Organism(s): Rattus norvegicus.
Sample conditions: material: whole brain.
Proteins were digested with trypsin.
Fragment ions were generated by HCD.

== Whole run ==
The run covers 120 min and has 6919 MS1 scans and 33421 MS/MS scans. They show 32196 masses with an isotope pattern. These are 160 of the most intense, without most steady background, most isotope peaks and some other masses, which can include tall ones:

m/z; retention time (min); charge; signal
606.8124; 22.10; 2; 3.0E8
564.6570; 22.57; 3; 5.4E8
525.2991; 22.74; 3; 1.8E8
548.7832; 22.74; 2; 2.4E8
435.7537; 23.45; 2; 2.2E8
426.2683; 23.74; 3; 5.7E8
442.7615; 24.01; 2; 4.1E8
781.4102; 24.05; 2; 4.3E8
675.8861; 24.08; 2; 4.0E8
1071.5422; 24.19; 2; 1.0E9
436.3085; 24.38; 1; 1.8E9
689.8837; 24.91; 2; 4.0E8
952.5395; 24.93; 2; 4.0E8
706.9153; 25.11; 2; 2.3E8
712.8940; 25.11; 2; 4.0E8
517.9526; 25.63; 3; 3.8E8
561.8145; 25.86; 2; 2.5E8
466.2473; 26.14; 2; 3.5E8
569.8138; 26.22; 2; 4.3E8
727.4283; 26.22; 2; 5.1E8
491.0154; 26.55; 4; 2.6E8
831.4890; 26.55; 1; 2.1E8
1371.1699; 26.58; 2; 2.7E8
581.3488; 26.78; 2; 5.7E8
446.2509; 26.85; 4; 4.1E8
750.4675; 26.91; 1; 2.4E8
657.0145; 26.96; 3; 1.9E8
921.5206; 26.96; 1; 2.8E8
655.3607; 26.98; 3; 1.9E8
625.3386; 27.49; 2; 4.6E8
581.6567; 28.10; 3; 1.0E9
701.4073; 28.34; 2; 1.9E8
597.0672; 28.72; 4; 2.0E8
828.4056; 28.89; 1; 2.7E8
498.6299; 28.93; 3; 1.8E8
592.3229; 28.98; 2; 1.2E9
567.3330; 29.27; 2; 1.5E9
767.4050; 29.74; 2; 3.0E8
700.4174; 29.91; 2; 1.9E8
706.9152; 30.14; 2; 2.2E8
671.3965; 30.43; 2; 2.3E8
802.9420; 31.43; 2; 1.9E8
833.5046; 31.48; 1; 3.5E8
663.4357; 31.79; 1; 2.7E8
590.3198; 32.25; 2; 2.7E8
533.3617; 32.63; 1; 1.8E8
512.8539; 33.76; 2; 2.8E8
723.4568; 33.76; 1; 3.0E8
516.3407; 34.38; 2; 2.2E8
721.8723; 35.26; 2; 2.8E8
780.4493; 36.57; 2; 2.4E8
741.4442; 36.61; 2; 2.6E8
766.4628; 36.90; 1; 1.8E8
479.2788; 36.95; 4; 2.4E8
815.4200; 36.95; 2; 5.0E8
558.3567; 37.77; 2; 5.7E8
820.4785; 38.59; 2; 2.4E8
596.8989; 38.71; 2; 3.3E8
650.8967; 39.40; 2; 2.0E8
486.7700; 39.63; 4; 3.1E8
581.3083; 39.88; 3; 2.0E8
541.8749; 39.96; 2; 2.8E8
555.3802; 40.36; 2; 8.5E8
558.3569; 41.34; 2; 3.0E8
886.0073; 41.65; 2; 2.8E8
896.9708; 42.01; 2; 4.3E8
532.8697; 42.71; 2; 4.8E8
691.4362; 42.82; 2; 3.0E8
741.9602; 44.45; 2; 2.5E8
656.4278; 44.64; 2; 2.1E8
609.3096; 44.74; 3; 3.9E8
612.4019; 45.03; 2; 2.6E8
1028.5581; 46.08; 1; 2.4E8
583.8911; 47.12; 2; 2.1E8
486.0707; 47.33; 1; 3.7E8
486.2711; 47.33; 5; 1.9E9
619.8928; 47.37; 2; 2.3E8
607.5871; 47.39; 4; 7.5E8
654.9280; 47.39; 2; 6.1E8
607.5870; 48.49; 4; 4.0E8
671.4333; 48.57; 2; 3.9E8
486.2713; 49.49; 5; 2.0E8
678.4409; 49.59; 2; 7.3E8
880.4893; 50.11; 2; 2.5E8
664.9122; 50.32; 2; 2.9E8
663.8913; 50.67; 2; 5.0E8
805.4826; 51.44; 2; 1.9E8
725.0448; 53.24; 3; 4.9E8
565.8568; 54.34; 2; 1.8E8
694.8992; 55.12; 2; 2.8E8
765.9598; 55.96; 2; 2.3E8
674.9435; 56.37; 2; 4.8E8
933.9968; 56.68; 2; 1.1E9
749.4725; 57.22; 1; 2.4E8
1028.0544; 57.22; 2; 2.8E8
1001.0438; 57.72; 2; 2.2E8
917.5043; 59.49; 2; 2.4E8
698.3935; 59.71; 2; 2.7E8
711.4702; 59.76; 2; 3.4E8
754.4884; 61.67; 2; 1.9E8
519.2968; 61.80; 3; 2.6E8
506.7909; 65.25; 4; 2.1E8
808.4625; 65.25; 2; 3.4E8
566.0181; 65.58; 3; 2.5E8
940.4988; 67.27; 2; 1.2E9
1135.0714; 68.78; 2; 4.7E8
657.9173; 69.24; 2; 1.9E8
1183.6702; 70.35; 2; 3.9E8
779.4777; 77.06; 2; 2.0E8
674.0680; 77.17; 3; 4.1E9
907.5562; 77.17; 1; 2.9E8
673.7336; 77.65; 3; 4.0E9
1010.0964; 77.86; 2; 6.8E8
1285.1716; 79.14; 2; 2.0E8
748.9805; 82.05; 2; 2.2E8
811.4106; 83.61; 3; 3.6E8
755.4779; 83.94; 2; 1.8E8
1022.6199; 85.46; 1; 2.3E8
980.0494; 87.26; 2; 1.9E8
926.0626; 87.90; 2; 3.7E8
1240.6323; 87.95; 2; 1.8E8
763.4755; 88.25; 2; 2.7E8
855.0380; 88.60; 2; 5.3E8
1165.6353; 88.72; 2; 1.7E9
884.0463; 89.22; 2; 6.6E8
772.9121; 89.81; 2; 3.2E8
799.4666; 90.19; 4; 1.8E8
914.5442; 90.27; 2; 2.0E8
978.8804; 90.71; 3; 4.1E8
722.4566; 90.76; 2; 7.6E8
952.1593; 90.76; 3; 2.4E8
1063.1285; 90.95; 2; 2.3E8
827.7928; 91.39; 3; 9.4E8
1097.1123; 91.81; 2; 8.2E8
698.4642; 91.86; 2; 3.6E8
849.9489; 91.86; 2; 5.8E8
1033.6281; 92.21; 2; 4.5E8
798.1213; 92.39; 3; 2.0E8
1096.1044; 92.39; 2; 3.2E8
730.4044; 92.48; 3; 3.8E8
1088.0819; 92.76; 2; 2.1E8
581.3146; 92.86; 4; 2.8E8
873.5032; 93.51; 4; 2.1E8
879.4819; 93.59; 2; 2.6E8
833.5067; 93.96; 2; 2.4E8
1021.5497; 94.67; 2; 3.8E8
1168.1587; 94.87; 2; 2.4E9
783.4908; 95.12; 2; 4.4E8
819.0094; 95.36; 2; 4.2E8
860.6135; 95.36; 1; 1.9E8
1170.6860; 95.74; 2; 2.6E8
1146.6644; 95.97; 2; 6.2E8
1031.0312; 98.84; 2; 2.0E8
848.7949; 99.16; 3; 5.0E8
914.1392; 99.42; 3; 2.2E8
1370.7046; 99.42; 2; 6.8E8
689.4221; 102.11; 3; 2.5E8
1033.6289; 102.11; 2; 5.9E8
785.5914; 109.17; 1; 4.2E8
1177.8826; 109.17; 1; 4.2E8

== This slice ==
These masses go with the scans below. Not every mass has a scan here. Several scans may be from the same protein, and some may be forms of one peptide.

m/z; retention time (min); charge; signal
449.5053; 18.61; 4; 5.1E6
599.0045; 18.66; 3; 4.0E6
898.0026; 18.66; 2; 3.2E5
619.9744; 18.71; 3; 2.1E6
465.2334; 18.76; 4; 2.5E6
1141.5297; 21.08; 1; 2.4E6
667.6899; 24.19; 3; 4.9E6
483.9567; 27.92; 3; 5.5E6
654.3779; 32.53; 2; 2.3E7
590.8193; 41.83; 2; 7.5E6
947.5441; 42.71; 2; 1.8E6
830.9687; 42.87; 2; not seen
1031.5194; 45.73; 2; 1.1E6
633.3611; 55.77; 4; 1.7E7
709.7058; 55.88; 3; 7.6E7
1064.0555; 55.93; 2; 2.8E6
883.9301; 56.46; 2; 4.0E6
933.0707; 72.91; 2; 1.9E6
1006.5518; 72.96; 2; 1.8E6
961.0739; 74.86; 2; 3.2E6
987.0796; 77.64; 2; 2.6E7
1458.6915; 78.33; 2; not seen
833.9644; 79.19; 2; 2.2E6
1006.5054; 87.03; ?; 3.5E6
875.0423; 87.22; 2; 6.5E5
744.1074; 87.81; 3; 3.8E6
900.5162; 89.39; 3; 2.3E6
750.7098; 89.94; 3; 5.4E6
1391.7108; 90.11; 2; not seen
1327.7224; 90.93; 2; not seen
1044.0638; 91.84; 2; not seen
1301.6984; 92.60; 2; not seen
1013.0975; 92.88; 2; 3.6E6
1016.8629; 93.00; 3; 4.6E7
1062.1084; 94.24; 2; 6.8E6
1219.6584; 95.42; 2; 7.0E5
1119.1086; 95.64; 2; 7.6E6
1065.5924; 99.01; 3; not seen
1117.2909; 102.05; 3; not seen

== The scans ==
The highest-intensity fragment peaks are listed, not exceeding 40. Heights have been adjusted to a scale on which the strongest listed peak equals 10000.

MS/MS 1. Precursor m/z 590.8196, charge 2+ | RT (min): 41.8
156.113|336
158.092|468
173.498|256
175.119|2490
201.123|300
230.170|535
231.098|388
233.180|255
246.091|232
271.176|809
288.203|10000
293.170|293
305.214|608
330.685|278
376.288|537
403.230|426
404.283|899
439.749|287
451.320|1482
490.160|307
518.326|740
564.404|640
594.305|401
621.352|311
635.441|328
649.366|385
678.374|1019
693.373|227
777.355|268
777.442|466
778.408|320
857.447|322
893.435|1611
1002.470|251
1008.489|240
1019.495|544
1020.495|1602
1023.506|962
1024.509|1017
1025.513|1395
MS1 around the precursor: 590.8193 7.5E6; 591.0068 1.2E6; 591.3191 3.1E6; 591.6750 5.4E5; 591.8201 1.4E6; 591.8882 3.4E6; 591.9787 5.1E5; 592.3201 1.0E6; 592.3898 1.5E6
Fragment assignments: y1 175.119; y2 288.203; y3 403.230; y6 777.355; b1 404.283; b2 518.326; b3 649.366; b4 778.408; b5 893.435; y1-NH3 158.092; y2-NH3 271.176; a1 376.288; int. NM 246.091; int. NMED 490.160; cleaved tag 305.214
Top candidate: [+304.2071]-VNMEDLR, 0.99
Protein: Septin-11 (Septin11, B3GNI6) (or a close relative)

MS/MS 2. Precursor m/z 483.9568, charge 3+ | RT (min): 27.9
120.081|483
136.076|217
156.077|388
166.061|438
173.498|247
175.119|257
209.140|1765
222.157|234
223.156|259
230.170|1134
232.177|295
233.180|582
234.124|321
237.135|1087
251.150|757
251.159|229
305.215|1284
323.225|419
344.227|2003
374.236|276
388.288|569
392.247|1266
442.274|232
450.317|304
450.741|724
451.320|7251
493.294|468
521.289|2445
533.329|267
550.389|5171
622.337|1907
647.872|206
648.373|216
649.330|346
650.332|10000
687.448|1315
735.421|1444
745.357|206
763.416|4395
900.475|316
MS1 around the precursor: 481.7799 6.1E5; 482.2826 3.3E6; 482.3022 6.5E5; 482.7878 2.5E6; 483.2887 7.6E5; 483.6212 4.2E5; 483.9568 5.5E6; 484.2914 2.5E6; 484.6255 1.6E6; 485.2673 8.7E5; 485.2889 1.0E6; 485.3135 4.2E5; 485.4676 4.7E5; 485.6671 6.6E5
Fragment assignments: y1 451.320; y2 550.389; y3 687.448; y3++ 344.227; b1 392.247; b2 521.289; b3 650.332; b4 763.416; b5 900.475; b5++ 450.741; a2 493.294; a3 622.337; a4 735.421; int. HV-CO 209.140; int. IH-CO 223.156; int. HV 237.135; int. IH 251.150; cleaved tag 305.215
Top candidate: [+304.2071]-SEEIHVK[+304.2071], 0.99
Protein: Vacuolar protein sorting 13 homolog C (Vps13c, A0A8I5ZMR7)

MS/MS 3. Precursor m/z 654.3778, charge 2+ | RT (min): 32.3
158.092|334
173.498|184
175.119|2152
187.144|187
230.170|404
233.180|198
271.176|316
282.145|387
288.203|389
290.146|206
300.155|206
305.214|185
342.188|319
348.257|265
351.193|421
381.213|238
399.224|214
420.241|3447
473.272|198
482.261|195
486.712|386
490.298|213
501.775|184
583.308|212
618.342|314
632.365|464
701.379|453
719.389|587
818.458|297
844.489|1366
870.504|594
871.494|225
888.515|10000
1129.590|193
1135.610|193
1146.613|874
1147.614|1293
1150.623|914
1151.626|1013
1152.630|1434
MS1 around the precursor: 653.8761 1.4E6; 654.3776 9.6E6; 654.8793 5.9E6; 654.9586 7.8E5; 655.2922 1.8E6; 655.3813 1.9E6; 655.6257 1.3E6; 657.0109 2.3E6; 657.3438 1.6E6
Fragment assignments: y1 175.119; y2 288.203; y4 490.298; y8 888.515; b1 420.241; b3 618.342; b4 719.389; b5 818.458; y1-NH3 158.092; y2-NH3 271.176; y4-NH3 473.272; y8-H2O 870.504; y8-NH3 871.494; b4-H2O 701.379; int. PTT-H2O 282.145; int. PTT 300.155; int. PTTV 399.224; cleaved tag 305.214
Top candidate: [+304.2071]-DPTTVTTLR, 0.99
Protein: Serine/threonine-protein phosphatase 2A 55 kDa regulatory subunit B alpha isoform (Ppp2r2a, P36876)

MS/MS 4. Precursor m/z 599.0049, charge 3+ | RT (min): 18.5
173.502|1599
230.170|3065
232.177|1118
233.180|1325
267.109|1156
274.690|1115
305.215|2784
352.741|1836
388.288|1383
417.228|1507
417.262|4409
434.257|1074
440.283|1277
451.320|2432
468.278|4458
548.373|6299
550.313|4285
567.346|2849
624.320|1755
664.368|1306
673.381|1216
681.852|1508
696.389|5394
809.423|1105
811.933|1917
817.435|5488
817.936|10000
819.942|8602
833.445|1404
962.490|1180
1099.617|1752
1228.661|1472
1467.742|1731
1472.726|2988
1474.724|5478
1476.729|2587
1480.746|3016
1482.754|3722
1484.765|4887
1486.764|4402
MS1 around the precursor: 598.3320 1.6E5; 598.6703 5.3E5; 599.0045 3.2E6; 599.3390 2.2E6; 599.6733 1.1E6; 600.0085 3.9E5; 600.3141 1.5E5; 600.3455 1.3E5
Fragment assignments: y1 451.320; y2 548.373; y2++ 274.690; y3++ 352.741; y4++ 417.262; y6 1099.617; y6++ 550.313; y7 1228.661; y8++ 664.368; b1 468.278; b2 567.346; b3 696.389; b4 833.445; b4++ 417.228; b5 962.490; b7++ 624.320; a1 440.283; cleaved tag 305.215
Top candidate: [+304.2071]-YVEHEERPK[+304.2071], 0.99
Protein: Heat shock 70 kDa protein 4L (Hspa4l, F7F2F3)

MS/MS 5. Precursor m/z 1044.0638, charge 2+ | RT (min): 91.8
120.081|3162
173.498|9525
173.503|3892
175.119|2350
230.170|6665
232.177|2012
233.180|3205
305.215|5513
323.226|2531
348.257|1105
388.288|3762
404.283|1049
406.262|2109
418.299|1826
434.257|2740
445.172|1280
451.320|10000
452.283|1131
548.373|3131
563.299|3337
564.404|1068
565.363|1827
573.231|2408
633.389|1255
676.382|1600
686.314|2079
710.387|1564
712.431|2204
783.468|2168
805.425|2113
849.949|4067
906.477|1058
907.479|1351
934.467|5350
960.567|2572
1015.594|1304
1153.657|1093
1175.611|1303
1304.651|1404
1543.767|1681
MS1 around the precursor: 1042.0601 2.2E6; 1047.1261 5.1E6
Fragment assignments: y1 451.320; y2 565.363; y3 712.431; y4 783.468; y7 1153.657; b1 434.257; b2 563.299; b3 676.382; b4 805.425; b5 934.467; b7 1175.611; b8 1304.651; a1 406.262; a5 906.477; F immonium 120.081; cleaved tag 305.215
Top candidate: [+304.2071]-EELEELQEAFNK[+304.2071], 0.99
Protein: Plastin 1 (Pls1, A0A0G2QC04)

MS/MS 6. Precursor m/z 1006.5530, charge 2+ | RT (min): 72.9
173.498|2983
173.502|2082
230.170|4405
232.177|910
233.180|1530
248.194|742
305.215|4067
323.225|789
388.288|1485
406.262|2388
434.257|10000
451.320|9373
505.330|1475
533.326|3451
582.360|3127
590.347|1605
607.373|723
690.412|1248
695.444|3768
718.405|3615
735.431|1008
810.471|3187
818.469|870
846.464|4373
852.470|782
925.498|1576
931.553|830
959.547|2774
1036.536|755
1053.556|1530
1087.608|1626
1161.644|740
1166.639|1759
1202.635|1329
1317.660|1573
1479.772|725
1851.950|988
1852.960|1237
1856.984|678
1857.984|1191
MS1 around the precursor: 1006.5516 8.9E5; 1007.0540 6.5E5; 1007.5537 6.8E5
Fragment assignments: y1 451.320; y2 582.360; y3 695.444; y4 810.471; y5 925.498; y6 1053.556; y7 1166.639; y10 1479.772; b1 434.257; b2 533.326; b3 590.347; b4 718.405; b5 846.464; b6 959.547; b7 1087.608; b8 1202.635; b9 1317.660; y6-NH3 1036.536; a1 406.262; a2 505.330; a4 690.412; a5 818.469; a6 931.553; cleaved tag 305.215
Top candidate: [+304.2071]-EVGQQLQDDLMK[+304.2071], 0.99
Protein: SLIT-ROBO Rho GTPase-activating protein 2 (Srgap2, D4A208)

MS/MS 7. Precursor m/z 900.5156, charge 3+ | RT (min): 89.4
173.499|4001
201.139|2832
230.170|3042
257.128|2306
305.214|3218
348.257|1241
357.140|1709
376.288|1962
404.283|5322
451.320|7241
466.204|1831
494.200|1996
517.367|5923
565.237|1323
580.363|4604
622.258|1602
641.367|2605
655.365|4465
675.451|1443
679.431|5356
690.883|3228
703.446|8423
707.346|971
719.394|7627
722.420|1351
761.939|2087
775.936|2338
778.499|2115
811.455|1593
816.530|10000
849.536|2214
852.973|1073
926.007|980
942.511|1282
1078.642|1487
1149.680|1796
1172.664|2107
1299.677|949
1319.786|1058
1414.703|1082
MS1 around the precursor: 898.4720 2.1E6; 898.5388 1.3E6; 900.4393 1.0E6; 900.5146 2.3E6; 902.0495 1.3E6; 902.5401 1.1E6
Fragment assignments: y1 451.320; y2 580.363; y3 679.431; y4 778.499; y5 849.536; y7 1078.642; y8 1149.680; y10 1319.786; y16++ 942.511; b1 404.283; b2 517.367; b3 703.446; b4 816.530; b8 1172.664; b9++ 655.365; b10++ 690.883; b11++ 719.394; b12++ 775.936; b13++ 811.455; b15++ 926.007; b14-H2O++ 852.973; a1 376.288; a3 675.451; int. PGSD 357.140; int. PGSDH 494.200; int. PGSDHA 565.237; cleaved tag 305.214
Top candidate: [+304.2071]-VLWIPGSDHAGIATQAVVEK[+304.2071], 0.99
Protein: Valine--tRNA ligase, mitochondrial (Vars2, Q6MG21)

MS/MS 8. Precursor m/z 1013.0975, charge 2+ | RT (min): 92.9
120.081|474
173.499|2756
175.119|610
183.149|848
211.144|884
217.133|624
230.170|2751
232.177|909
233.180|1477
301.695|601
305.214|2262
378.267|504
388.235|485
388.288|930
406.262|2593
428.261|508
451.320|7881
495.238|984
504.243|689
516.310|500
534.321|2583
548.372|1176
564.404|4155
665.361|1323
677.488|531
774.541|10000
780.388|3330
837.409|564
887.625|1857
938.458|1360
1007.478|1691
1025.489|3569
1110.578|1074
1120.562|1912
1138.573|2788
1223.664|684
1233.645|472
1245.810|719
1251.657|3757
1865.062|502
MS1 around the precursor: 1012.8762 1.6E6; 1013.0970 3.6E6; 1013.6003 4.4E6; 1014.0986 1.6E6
Fragment assignments: y1 451.320; y2 564.404; y3 677.488; y4 774.541; y5 887.625; y9 1245.810; b1 406.262; b2 534.321; b3 665.361; b4 780.388; b5 837.409; b6 938.458; b7 1025.489; b8 1138.573; b9 1251.657; b2-H2O 516.310; b7-H2O 1007.478; b8-H2O 1120.562; b9-H2O 1233.645; a1 378.267; a8 1110.578; a9 1223.664; int. LP-CO 183.149; int. LP 211.144; cleaved tag 305.214
Top candidate: [+304.2071]-TQMDGTSLLPILK[+304.2071], 0.99
Protein: N-acetylglucosamine-6-sulfatase (Gns, Q32KJ5)

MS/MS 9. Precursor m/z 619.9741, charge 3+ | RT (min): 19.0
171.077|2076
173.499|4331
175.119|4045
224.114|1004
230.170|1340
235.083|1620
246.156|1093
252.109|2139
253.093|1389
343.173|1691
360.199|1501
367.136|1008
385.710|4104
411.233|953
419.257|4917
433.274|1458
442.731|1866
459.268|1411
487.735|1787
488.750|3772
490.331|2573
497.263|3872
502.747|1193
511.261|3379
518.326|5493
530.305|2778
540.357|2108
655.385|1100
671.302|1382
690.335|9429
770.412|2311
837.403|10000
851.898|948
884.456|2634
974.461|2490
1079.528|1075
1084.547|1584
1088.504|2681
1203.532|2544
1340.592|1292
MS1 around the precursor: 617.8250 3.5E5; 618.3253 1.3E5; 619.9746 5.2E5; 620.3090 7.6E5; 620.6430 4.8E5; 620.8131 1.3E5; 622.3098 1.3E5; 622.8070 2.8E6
Fragment assignments: y1 175.119; y2 246.156; y3 360.199; y4 459.268; y5 530.305; y6 690.335; y7 837.403; y8 974.461; y8++ 487.735; y9 1088.504; y10 1203.532; y11 1340.592; b1 419.257; b2 518.326; b3 655.385; b4 770.412; b4++ 385.710; b5 884.456; b5++ 442.731; b6++ 511.261; y3-NH3 343.173; b6-NH3++ 502.747; a2 490.331; int. NH-CO 224.114; int. NH 252.109; int. HD 253.093; int. HDN 367.136
Top candidate: [+304.2071]-NVHDNHFC[+57.0215]AVNAR, 0.99
Protein: Coronin (Coro2b, F1LMV9)

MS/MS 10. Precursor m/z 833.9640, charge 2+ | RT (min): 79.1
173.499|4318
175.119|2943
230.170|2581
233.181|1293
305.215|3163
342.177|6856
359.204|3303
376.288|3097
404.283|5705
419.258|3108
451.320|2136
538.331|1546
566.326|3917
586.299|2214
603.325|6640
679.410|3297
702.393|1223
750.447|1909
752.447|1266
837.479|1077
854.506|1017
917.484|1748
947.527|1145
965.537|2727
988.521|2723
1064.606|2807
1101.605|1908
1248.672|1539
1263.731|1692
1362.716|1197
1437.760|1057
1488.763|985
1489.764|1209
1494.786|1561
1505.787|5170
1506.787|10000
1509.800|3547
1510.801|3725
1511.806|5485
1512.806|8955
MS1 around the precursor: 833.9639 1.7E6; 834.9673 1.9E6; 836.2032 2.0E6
Fragment assignments: y1 175.119; y3 359.204; y5 603.325; y6 702.393; y8 917.484; y9 988.521; y10 1101.605; y11 1248.672; b1 419.258; b2 566.326; b3 679.410; b4 750.447; b5 837.479; b6 965.537; b7 1064.606; y3-NH3 342.177; y5-NH3 586.299; b6-H2O 947.527; a2 538.331; cleaved tag 305.215
Top candidate: [+304.2071]-NFLASQVPFPSR, 0.99
Protein: 3-hydroxyacyl-CoA dehydrogenase type-2 (Hsd17b10, O70351)

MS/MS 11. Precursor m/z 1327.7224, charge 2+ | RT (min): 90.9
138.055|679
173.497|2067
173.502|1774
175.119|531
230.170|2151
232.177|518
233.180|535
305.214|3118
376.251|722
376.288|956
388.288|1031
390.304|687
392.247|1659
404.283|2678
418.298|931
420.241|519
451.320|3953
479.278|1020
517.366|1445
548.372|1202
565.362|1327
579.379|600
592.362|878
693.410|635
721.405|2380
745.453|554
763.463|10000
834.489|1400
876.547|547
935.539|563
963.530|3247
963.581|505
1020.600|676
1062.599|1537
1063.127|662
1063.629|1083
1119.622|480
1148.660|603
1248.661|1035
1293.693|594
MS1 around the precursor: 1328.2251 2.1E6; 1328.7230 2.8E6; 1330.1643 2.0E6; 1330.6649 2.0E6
Fragment assignments: y1 451.320; y2 565.362; y4 763.463; y5 876.547; y6 963.581; y7 1020.600; y10 1293.693; b1 392.247; b2 479.278; b3 592.362; b4 721.405; b5 834.489; b6 963.530; b7 1062.599; b8 1119.622; b9 1248.661; y4-H2O 745.453; a4 693.410; a6 935.539; cleaved tag 305.214
Top candidate: [+304.2071]-SSLELEVGEIASDGSIPTNK[+304.2071], 0.99
Protein: Vacuolar protein sorting 13 homolog C (Vps13c, A0A8I5ZMR7)

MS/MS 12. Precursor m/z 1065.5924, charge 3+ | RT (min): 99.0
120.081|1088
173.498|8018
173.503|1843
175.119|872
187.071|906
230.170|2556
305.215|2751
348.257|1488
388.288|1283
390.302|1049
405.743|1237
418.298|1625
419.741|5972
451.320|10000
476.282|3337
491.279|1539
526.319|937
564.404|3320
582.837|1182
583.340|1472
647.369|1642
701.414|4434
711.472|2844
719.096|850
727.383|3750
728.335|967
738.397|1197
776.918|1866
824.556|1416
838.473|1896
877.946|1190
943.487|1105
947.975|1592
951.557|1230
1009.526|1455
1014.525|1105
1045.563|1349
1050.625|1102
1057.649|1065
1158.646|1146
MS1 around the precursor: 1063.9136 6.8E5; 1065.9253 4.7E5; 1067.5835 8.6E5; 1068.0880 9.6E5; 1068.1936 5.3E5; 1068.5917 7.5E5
Fragment assignments: y1 451.320; y2 564.404; y3 711.472; y4 824.556; b2 491.279; b4 701.414; b5 838.473; b5++ 419.741; b6 951.557; b6++ 476.282; b7 1050.625; b8++ 582.837; b11++ 727.383; b12++ 776.918; b14++ 877.946; b16-H2O++ 947.975; F immonium 120.081; cleaved tag 305.215; b8++ isotope 583.340
Top candidate: [+304.2071]-GEPLHIVNSSDVSDGTLLTMLFIK[+304.2071], 0.99
Protein: Vacuolar protein sorting 13 homolog C (Vps13c, A0A8I5ZMR7)

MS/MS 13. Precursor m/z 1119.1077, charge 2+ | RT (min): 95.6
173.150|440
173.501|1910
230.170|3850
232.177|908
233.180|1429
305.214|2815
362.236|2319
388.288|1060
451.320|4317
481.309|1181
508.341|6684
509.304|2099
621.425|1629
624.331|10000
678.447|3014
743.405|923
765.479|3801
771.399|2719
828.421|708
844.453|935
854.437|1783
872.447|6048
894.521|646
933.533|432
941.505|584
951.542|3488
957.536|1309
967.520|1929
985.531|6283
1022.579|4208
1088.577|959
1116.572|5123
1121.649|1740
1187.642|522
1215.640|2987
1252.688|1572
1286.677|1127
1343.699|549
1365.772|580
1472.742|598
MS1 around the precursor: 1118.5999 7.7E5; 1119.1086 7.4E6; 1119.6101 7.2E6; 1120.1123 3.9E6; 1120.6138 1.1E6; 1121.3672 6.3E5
Fragment assignments: y1 451.320; y2 508.341; y3 621.425; y4 678.447; y5 765.479; y6 894.521; y7 951.542; y8 1022.579; y9 1121.649; y10 1252.688; y11 1365.772; b1 362.236; b2 509.304; b3 624.331; b4 771.399; b5 872.447; b6 985.531; b7 1116.572; b8 1215.640; b9 1286.677; b10 1343.699; b11 1472.742; y7-H2O 933.533; b5-H2O 854.437; b6-H2O 967.520; a2 481.309; a4 743.405; a5 844.453; a6 957.536; a7 1088.577; a8 1187.642; cleaved tag 305.214
Top candidate: [+304.2071]-GFDFTLMVAGESGLGK[+304.2071], 0.99
Protein: Septin-5 (Septin5, Q9JJM9) (or a close relative)

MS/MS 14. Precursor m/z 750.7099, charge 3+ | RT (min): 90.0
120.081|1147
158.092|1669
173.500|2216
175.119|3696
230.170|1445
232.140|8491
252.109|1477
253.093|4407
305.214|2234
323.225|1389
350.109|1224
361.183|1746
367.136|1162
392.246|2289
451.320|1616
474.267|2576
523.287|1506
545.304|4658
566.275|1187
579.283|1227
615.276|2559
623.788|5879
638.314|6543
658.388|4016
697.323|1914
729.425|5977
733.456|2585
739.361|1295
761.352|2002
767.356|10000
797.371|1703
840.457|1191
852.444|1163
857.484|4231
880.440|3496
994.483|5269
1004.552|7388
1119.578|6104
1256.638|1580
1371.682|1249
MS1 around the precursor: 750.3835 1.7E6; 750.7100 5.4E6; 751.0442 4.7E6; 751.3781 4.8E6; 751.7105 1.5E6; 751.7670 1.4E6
Fragment assignments: y1 175.119; y2 232.140; y3 361.183; y4 474.267; y5 545.304; y6 658.388; y7 729.425; y8 857.484; y9 1004.552; y10 1119.578; y11 1256.638; b1 392.246; b2 523.287; b3 638.314; b4 767.356; b5 880.440; b6 994.483; b7++ 566.275; b8++ 623.788; b9++ 697.323; b10++ 761.352; y1-NH3 158.092; y8-NH3 840.457; b8-NH3++ 615.276; a4 739.361; a5 852.444; int. NH 252.109; int. HD 253.093; int. NHD 367.136; F immonium 120.081; cleaved tag 305.214
Top candidate: [+304.2071]-SMDELNHDFQALALEGR, 0.99
Protein: Pumilio homolog 1 (Pum1, A6ISP6)

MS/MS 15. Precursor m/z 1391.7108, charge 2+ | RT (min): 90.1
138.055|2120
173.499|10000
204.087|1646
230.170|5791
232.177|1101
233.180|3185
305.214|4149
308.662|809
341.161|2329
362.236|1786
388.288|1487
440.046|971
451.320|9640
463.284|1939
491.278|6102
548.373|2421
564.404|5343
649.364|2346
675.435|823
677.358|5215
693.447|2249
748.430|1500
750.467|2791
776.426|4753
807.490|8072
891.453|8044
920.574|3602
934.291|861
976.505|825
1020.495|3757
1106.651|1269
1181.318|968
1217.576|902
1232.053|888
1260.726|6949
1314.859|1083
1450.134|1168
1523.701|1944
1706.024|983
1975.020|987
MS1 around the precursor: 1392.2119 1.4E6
Fragment assignments: y1 451.320; y2 564.404; y3 693.447; y4 750.467; y5 807.490; y6 920.574; y7 1106.651; y9 1260.726; b1 362.236; b2 491.278; b3 677.358; b4 776.426; b5 891.453; b6 1020.495; y3-H2O 675.435; b8-H2O 1217.576; a2 463.284; a3 649.364; a4 748.430; int. PGW 341.161; cleaved tag 305.214
Top candidate: [+304.2071]-GEWVDESQTGEPGWLGGELK[+304.2071], 0.99
Protein: a variant or close relative of Intersectin-1 (Itsn1, Q9WVE9)

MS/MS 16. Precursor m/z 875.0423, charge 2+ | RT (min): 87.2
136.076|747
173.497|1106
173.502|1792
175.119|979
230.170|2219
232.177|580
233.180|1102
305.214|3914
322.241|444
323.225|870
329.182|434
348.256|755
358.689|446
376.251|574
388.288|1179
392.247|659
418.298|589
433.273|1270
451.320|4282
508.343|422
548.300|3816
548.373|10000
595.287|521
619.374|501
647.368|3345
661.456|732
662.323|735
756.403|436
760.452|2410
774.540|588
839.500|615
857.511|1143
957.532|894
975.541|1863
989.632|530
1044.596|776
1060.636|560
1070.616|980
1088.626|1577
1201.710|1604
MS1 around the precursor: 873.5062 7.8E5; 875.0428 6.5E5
Fragment assignments: y1 451.320; y2 548.373; y3 661.456; y4 774.540; y6 989.632; b1 433.273; b2 548.300; b3 647.368; b4 760.452; b6 975.541; b7 1088.626; b8 1201.710; b6-H2O 957.532; b7-H2O 1070.616; a3 619.374; a7 1060.636; int. INT 329.182; cleaved tag 305.214
Top candidate: [+304.2071]-QDVINTLLPK[+304.2071], 0.99
Protein: B-TFIID TATA-box binding protein associated factor 1 (Btaf1, F1LW16)

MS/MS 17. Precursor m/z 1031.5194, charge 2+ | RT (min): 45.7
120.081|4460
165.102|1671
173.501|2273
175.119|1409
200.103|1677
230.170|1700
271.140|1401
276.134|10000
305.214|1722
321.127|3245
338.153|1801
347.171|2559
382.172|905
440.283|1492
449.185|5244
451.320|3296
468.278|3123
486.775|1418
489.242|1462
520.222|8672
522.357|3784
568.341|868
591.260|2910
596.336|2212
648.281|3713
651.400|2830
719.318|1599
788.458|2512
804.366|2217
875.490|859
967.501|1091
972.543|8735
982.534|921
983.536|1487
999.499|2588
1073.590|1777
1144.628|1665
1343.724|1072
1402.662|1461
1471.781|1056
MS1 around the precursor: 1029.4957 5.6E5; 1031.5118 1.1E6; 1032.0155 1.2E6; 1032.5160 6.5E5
Fragment assignments: y1 451.320; y2 522.357; y3 651.400; y4 788.458; y5 875.490; y6 972.543; y7 1073.590; y8 1144.628; y10 1343.724; y12 1471.781; b2 321.127; b3 449.185; b4 520.222; b5 591.260; b6 648.281; b7 719.318; int. QA 200.103; int. QAA 271.140; int. FQ 276.134; int. FQA 347.171; F immonium 120.081; cleaved tag 305.214
Top candidate: [+42.0106]-MFQAAGAAQATPSHEAK[+304.2071], 0.99
Protein: LIM domain-containing protein 2 (Limd2, Q4KM31)

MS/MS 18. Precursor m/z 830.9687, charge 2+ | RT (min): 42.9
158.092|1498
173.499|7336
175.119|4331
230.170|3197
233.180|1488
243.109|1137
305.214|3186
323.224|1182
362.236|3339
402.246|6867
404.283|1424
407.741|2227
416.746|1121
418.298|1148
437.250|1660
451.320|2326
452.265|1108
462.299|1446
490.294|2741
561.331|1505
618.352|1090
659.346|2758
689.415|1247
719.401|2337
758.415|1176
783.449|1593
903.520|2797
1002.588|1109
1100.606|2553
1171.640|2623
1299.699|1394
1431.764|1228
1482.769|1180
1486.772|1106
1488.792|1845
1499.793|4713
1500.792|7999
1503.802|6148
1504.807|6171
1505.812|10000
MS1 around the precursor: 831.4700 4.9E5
Fragment assignments: y1 175.119; y4 402.246; y7 659.346; y8 758.415; y12 1100.606; y13 1171.640; y14 1299.699; b1 362.236; b2 490.294; b3 561.331; b4 618.352; b5 719.401; b7 903.520; b8 1002.588; y1-NH3 158.092; a2 462.299; cleaved tag 305.214
Top candidate: [+304.2071]-GQAGTLAVGAEGGLR, 0.99
Protein: Alpha-mannosidase 2C1 (Man2c1, P21139)

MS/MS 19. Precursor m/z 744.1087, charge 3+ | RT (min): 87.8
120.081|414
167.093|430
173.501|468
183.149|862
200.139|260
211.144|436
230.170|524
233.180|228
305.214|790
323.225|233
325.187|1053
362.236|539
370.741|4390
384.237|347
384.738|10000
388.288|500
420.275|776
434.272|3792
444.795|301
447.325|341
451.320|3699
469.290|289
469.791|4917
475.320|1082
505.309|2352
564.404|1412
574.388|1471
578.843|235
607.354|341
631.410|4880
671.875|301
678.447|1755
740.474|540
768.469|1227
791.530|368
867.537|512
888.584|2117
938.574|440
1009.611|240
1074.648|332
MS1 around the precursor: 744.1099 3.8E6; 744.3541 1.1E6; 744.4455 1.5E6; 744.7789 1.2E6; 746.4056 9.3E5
Fragment assignments: y1 451.320; y2 564.404; y3 678.447; y4 791.530; y5 888.584; y5++ 444.795; y7 1074.648; b1 362.236; b2 475.320; b3 574.388; b4 631.410; b5 768.469; b5++ 384.738; b6 867.537; b6++ 434.272; b7 938.574; b7++ 469.791; b8 1009.611; b8++ 505.309; b9++ 578.843; b10++ 607.354; b11++ 671.875; a2 447.325; a5 740.474; int. PL-CO 183.149; int. PL 211.144; int. PLN 325.187; F immonium 120.081; cleaved tag 305.214
Top candidate: [+304.2071]-GIVGHVAAFGEPLNIK[+304.2071], 0.99
Protein: cGMP-specific 3',5'-cyclic phosphodiesterase (Pde5a, O54735)

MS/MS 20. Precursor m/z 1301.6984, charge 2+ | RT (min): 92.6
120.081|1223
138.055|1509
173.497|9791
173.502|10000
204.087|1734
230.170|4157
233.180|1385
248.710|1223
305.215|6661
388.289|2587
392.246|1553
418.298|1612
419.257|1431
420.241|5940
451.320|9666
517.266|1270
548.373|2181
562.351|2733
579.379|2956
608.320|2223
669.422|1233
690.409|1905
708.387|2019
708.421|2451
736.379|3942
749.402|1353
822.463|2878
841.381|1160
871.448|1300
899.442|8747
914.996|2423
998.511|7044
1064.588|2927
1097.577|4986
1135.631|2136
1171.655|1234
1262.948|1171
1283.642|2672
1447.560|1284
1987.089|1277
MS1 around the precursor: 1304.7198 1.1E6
Fragment assignments: y1 451.320; y2 579.379; y3 708.421; y4 822.463; y6 1064.588; y7 1135.631; b1 420.241; b3 608.320; b4 736.379; b5 899.442; b6 998.511; b7 1097.577; b9 1283.642; y2-NH3 562.351; y3-H2O 690.409; a1 392.246; a4 708.387; a5 871.448; cleaved tag 305.215
Top candidate: [+304.2071]-DTSQYVVGELAALENEQK[+304.2071], 0.99
Protein: EH domain binding protein 1 (Ehbp1, F1LVX2)

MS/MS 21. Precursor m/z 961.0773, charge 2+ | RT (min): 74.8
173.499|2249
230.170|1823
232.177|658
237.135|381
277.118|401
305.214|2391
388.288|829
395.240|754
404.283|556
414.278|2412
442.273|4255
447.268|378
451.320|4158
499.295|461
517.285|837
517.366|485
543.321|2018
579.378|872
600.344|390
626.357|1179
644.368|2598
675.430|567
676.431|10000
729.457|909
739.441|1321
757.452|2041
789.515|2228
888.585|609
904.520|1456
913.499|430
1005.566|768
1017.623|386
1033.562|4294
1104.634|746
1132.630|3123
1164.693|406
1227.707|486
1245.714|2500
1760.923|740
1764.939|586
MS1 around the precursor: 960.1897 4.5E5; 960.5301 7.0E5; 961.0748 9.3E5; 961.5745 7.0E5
Fragment assignments: y1 451.320; y2 579.378; y3 676.431; y4 789.515; y5 888.585; y6 1017.623; y7 1164.693; b1 442.273; b2 543.321; b3 644.368; b4 757.452; b5 904.520; b6 1033.562; b6++ 517.285; b7 1132.630; b8 1245.714; b3-H2O 626.357; b4-H2O 739.441; b8-H2O 1227.707; a1 414.278; a4 729.457; a6 1005.566; a7 1104.634; int. FE 277.118; cleaved tag 305.214
Top candidate: [+304.2071]-HTTIFEVLPQK[+304.2071], 0.99
Protein: Serotransferrin (Tf, P12346)

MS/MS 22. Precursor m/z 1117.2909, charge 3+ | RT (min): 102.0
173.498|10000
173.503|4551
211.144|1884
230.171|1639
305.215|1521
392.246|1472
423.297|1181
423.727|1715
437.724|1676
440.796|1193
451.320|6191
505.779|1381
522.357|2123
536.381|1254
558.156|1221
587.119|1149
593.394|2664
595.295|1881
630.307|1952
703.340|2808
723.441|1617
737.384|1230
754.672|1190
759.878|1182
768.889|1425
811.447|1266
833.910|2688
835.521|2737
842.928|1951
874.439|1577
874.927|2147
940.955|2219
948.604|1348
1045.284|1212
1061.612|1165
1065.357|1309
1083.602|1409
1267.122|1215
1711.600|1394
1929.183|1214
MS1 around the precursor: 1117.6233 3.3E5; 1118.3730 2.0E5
Fragment assignments: y1 451.320; y2 522.357; y3 593.394; y5 835.521; y6 948.604; b4 737.384; b5 874.439; b5++ 437.724; b8++ 595.295; b11++ 768.889; b14++ 940.955; b10-H2O++ 703.340; b11-H2O++ 759.878; b13-H2O++ 874.927; int. VPLL 423.297; int. PLLVL 536.381; cleaved tag 305.215
Top candidate: [+304.2071]-AVM[+15.9949]DHISDSFLETNVPLLVLIEAAK[+304.2071], 0.90
Protein: Catenin alpha-2 (Ctnna2, A0ABK0LFY4)

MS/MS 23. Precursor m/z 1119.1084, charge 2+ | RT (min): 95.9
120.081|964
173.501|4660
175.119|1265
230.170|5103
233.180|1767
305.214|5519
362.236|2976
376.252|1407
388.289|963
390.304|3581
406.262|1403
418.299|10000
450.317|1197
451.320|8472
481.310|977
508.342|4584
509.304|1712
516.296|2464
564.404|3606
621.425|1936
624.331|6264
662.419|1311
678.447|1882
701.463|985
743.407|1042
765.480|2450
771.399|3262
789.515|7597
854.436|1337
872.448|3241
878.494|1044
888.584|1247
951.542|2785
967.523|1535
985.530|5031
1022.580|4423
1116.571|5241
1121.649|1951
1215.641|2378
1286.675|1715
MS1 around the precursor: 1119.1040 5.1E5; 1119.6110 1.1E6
The same precursor as scan 13 and at about the same time. The peaks in common include that scan's y1, y2, y3, y4, y5, y7, y8 and y9.
Fragment assignments: y1 451.320; y2 508.342; y3 621.425; y4 678.447; y5 765.480; y7 951.542; y8 1022.580; y9 1121.649; b1 362.236; b2 509.304; b3 624.331; b4 771.399; b5 872.448; b6 985.530; b7 1116.571; b8 1215.641; b9 1286.675; b5-H2O 854.436; b6-H2O 967.523; a2 481.310; a4 743.407; F immonium 120.081; cleaved tag 305.214
Top candidate: [+304.2071]-GFDFTLMVAGESGLGK[+304.2071], 0.99
Protein: Septin-5 (Septin5, Q9JJM9) (or a close relative)

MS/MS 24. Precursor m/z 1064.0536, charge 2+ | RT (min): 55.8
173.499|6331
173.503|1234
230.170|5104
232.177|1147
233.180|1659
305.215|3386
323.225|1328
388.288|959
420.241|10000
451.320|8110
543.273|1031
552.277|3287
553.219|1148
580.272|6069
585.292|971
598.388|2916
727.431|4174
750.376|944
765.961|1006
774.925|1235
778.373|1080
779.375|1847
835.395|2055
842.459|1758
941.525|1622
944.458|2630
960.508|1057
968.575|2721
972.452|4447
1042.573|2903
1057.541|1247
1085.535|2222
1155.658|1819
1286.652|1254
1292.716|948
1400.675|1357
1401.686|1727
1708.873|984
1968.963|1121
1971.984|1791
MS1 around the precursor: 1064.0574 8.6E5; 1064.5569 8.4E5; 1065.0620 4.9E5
Fragment assignments: y1 451.320; y2 598.388; y3 727.431; y4 842.459; y5 941.525; y6 1042.573; y7 1155.658; y8 1292.716; b1 420.241; b2 580.272; b4 778.373; b5 835.395; b6 972.452; b7 1085.535; b7++ 543.273; b10 1400.675; a2 552.277; a4 750.376; a6 944.458; a7 1057.541; cleaved tag 305.215; b10 isotope 1401.686
Top candidate: [+304.2071]-DC[+57.0215]PTGHLTVDEFK[+304.2071], 0.99
Protein: Hippocalcin-like protein 1 (Hpcal1, P62749)

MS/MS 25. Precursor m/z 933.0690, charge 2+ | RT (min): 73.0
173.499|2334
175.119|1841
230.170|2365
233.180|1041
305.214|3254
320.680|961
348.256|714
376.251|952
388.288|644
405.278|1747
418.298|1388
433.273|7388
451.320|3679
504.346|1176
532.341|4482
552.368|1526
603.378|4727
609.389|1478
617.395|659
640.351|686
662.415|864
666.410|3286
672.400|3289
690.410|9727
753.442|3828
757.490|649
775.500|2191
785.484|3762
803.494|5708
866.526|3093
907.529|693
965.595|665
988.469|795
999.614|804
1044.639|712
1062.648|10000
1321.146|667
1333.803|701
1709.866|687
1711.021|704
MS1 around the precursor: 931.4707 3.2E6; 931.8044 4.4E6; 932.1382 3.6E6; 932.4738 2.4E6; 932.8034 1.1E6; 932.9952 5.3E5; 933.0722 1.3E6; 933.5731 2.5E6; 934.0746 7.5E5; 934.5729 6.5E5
Fragment assignments: y1 451.320; y2 552.368; y3 609.389; y4 666.410; y5 753.442; y6 866.526; y7 965.595; y8 1062.648; y11 1333.803; b1 433.273; b2 532.341; b3 603.378; b4 690.410; b5 803.494; b7 999.614; y8-H2O 1044.639; b4-H2O 672.400; b5-H2O 785.484; a1 405.278; a2 504.346; a4 662.415; a5 775.500; cleaved tag 305.214
Top candidate: [+304.2071]-QVASIPVLSGGTK[+304.2071], 0.99
Protein: Vacuolar protein sorting 13 homolog C (Vps13c, A0A8I5ZMR7)

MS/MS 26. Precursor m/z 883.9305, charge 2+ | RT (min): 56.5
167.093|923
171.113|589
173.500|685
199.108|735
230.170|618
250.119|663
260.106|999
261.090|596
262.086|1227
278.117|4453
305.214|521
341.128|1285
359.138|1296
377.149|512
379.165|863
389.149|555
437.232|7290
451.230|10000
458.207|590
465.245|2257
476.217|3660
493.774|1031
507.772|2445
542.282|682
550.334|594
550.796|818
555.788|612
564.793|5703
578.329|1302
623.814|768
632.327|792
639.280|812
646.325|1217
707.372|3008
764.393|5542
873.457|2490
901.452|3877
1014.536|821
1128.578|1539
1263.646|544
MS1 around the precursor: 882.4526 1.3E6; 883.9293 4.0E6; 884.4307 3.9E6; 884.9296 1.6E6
Fragment assignments: y2 278.117; y3 379.165; y4 476.217; y5 639.280; b1 465.245; b2 578.329; b3 707.372; b4 764.393; b5 901.452; b6 1014.536; b6++ 507.772; b7 1128.578; b7++ 564.793; b8++ 646.325; y2-H2O 260.106; y4-H2O 458.207; b7-H2O++ 555.788; a2 550.334; a5 873.457; int. PT-CO 171.113; int. PT 199.108; int. TC[+57.0215] 262.086; int. PTC[+57.0215]-H2O 341.128; int. PTC[+57.0215] 359.138; cleaved tag 305.214
Top candidate: [+304.2071]-C[+57.0215]IEGHINYPTC[+57.0215]V, 0.99
Protein: Complement factor H (Cfh, Q91YB6)

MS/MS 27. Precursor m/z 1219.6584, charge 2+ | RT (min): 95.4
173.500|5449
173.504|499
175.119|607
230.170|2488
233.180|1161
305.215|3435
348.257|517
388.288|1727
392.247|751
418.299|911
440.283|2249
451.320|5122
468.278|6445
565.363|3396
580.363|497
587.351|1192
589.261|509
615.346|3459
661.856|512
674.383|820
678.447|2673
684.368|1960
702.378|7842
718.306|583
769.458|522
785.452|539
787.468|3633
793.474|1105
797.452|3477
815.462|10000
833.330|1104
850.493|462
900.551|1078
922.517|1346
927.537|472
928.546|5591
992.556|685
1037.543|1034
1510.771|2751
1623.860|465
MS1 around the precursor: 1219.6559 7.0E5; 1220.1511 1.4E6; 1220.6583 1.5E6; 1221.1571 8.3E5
Fragment assignments: y1 451.320; y2 565.363; y3 678.447; y4 793.474; y5 922.517; y6 1037.543; y11 1510.771; y12 1623.860; b1 468.278; b2 615.346; b3 702.378; b4 815.462; b5 928.546; b3-H2O 684.368; b4-H2O 797.452; a1 440.283; a2 587.351; a3 674.383; a4 787.468; a5 900.551; int. PTGFAD 589.261; cleaved tag 305.215
Top candidate: [+304.2071]-YFSLIPTGFADEDINK[+304.2071], 0.99
Protein: ethanolamine kinase (Etnk1, A6IMX1)

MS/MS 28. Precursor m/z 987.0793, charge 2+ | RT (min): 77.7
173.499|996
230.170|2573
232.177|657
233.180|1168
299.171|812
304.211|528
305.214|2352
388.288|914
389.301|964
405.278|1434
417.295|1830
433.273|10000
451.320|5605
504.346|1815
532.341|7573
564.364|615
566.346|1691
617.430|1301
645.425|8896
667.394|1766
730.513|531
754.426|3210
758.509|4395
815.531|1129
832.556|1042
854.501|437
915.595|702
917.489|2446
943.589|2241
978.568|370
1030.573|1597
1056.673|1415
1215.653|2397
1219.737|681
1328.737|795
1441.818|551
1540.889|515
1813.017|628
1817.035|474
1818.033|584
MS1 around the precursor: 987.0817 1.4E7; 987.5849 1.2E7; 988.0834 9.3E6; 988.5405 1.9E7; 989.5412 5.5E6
Fragment assignments: y1 451.320; y2 566.346; y3 667.394; y4 754.426; y5 917.489; y6 1030.573; y8 1215.653; y9 1328.737; y10 1441.818; y11 1540.889; b1 433.273; b2 532.341; b3 645.425; b4 758.509; b5 815.531; b6 943.589; b7 1056.673; b8 1219.737; a1 405.278; a2 504.346; a3 617.430; a4 730.513; a6 915.595; prec-NH3++ 978.568; int. IGQ 299.171; cleaved tag 305.214
Top candidate: [+304.2071]-QVLIGQLYSTDK[+304.2071], 0.99
Protein: LYR motif containing 4 (Lyrm4, D3ZYM7)

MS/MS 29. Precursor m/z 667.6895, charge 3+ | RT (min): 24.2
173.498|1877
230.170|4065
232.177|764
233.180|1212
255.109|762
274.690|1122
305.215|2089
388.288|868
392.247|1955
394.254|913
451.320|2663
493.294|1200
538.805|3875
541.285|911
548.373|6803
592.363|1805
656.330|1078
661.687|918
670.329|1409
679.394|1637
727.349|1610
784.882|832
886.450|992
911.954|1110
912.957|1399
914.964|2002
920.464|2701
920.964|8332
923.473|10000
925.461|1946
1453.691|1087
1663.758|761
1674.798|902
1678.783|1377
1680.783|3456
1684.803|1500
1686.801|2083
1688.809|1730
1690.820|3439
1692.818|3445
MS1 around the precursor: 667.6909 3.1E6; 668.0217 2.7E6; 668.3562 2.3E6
Fragment assignments: y1 451.320; y2 548.373; y2++ 274.690; y6++ 538.805; b1 392.247; b2 493.294; b3 592.363; b4 679.394; b6 925.461; b7++ 541.285; b9++ 670.329; b10 1453.691; b10++ 727.349; prec-H2O+++ 661.687; cleaved tag 305.215
Top candidate: [+304.2071]-STVSMDREENPK[+304.2071], 0.99
Protein: Solute carrier family 22 member 4 (Slc22a4, Q9R141)

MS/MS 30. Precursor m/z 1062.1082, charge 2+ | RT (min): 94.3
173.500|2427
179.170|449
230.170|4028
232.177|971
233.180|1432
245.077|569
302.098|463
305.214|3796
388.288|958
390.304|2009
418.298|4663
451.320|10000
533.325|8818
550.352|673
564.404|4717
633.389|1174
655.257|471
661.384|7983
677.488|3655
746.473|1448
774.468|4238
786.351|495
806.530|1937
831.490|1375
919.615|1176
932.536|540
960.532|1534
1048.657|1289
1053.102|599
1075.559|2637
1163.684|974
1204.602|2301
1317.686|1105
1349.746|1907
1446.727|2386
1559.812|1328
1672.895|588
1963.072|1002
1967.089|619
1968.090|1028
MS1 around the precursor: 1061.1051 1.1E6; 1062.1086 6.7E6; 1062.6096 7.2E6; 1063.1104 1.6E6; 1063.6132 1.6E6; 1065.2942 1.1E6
Fragment assignments: y1 451.320; y2 564.404; y3 677.488; y4 806.530; y5 919.615; y6 1048.657; y7 1163.684; y9 1349.746; b1 418.298; b2 533.325; b3 661.384; b4 774.468; b5 831.490; b6 960.532; b7 1075.559; b8 1204.602; b9 1317.686; b10 1446.727; b11 1559.812; b12 1672.895; a1 390.304; a3 633.389; a4 746.473; a6 932.536; prec-H2O++ 1053.102; int. ED 245.077; int. GED 302.098; cleaved tag 305.214
Top candidate: [+304.2071]-LDQIGEDELELLK[+304.2071], 0.99
Protein: Thioredoxin domain-containing protein 9 (Txndc9, Q8K581)

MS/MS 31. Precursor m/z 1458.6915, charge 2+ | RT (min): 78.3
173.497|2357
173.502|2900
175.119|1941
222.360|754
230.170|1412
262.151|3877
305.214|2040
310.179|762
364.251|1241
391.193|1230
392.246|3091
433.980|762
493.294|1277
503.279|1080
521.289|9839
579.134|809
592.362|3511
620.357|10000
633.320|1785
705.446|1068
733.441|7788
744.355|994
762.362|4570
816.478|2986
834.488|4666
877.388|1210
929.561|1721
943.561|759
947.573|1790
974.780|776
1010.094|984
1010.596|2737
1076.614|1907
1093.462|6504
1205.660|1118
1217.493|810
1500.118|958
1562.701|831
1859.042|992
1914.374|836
Fragment assignments: y1 175.119; y2 262.151; y3 391.193; y5 633.320; y6 762.362; y7 877.388; y9 1093.462; b1 392.246; b2 521.289; b3 620.357; b4 733.441; b5 834.488; b6 947.573; b7 1076.614; b8 1205.660; y6-H2O 744.355; b2-H2O 503.279; b5-H2O 816.478; b6-H2O 929.561; a1 364.251; a2 493.294; a3 592.362; a4 705.446; cleaved tag 305.214
Top candidate: [+304.2071]-SEVITIEESGPVYDSEDELEESR, 0.99
Protein: CRACD like (Cracdl, A0A8I6AQQ3)

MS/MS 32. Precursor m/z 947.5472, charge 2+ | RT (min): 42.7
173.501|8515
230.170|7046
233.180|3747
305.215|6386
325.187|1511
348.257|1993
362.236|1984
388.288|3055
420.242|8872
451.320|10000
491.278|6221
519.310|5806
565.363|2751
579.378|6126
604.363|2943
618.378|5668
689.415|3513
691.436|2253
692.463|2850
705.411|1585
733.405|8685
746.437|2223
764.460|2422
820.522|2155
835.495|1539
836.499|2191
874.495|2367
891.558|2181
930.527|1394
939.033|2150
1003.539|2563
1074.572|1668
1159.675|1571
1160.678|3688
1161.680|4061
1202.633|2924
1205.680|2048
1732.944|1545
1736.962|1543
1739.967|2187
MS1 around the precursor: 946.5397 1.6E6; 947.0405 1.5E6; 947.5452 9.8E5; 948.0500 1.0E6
Fragment assignments: y1 451.320; y2 579.378; y3 692.463; y4 820.522; y5 891.558; y8 1205.680; b1 420.242; b2 519.310; b3 618.378; b4 689.415; b5 746.437; b6 874.495; b7 1003.539; b8 1074.572; b9 1202.633; prec-NH3++ 939.033; cleaved tag 305.215
Top candidate: [+304.2071]-DVVAGQEAQIQK[+304.2071], 0.99
Protein: Golgin subfamily A member 1 (Golga1, A6JEW1)

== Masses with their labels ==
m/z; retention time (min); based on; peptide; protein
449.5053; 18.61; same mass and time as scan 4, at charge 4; [+304.2071]-YVEHEERPK[+304.2071]; Hspa4l
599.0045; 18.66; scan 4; [+304.2071]-YVEHEERPK[+304.2071]; Hspa4l
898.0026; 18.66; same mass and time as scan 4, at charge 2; [+304.2071]-YVEHEERPK[+304.2071]; Hspa4l
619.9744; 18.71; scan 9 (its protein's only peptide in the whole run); [+304.2071]-NVHDNHFC[+57.0215]AVNAR; Coro2b (rests on one peptide)
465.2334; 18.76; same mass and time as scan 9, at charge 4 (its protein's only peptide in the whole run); [+304.2071]-NVHDNHFC[+57.0215]AVNAR; Coro2b (rests on one peptide)
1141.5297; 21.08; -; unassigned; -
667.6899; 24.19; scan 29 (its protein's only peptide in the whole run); [+304.2071]-STVSMDREENPK[+304.2071]; Slc22a4 (rests on one peptide)
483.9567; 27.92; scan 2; [+304.2071]-SEEIHVK[+304.2071]; Vps13c
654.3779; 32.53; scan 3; [+304.2071]-DPTTVTTLR; Ppp2r2a
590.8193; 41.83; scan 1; [+304.2071]-VNMEDLR; Septin11 (or a close relative)
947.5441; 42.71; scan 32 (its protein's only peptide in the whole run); [+304.2071]-DVVAGQEAQIQK[+304.2071]; Golga1 (rests on one peptide)
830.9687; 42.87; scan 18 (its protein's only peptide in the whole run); [+304.2071]-GQAGTLAVGAEGGLR; Man2c1 (rests on one peptide)
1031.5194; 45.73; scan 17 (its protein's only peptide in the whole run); [+42.0106]-MFQAAGAAQATPSHEAK[+304.2071]; Limd2 (rests on one peptide)
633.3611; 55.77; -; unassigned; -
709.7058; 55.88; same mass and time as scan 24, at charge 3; [+304.2071]-DC[+57.0215]PTGHLTVDEFK[+304.2071]; Hpcal1
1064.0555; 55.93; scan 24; [+304.2071]-DC[+57.0215]PTGHLTVDEFK[+304.2071]; Hpcal1
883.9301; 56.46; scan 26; [+304.2071]-C[+57.0215]IEGHINYPTC[+57.0215]V; Cfh
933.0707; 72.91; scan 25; [+304.2071]-QVASIPVLSGGTK[+304.2071]; Vps13c
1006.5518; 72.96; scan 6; [+304.2071]-EVGQQLQDDLMK[+304.2071]; Srgap2
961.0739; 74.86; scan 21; [+304.2071]-HTTIFEVLPQK[+304.2071]; Tf
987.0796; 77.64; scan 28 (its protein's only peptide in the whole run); [+304.2071]-QVLIGQLYSTDK[+304.2071]; Lyrm4 (rests on one peptide)
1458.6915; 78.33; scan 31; [+304.2071]-SEVITIEESGPVYDSEDELEESR; Cracdl
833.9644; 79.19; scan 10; [+304.2071]-NFLASQVPFPSR; Hsd17b10
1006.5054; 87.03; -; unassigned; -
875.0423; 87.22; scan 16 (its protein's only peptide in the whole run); [+304.2071]-QDVINTLLPK[+304.2071]; Btaf1 (rests on one peptide)
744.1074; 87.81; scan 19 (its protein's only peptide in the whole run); [+304.2071]-GIVGHVAAFGEPLNIK[+304.2071]; Pde5a (rests on one peptide)
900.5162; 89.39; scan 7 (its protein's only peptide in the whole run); [+304.2071]-VLWIPGSDHAGIATQAVVEK[+304.2071]; Vars2 (rests on one peptide)
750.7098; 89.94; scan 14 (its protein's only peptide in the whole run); [+304.2071]-SMDELNHDFQALALEGR; Pum1 (rests on one peptide)
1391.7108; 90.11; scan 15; [+304.2071]-GEWVDESQTGEPGWLGGELK[+304.2071]; a variant or close relative of Itsn1
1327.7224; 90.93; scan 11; [+304.2071]-SSLELEVGEIASDGSIPTNK[+304.2071]; Vps13c
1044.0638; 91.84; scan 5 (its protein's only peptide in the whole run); [+304.2071]-EELEELQEAFNK[+304.2071]; Pls1 (rests on one peptide)
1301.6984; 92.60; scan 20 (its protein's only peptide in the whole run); [+304.2071]-DTSQYVVGELAALENEQK[+304.2071]; Ehbp1 (rests on one peptide)
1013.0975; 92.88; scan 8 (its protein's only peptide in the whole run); [+304.2071]-TQMDGTSLLPILK[+304.2071]; Gns (rests on one peptide)
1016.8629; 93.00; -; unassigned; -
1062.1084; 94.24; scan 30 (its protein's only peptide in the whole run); [+304.2071]-LDQIGEDELELLK[+304.2071]; Txndc9 (rests on one peptide)
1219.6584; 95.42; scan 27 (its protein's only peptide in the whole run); [+304.2071]-YFSLIPTGFADEDINK[+304.2071]; Etnk1 (rests on one peptide)
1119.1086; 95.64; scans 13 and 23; [+304.2071]-GFDFTLMVAGESGLGK[+304.2071]; Septin5 (or a close relative)
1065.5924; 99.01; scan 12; [+304.2071]-GEPLHIVNSSDVSDGTLLTMLFIK[+304.2071]; Vps13c
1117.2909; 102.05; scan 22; [+304.2071]-AVM[+15.9949]DHISDSFLETNVPLLVLIEAAK[+304.2071]; Ctnna2

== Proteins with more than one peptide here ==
- Scans 2, 11, 12 and 25: 4 peptides of Vacuolar protein sorting 13 homolog C (Vps13c, A0A8I5ZMR7). These scans cover residues 822-834, 1464-1487, 2758-2764 and 2850-2869 of its 3718 residues.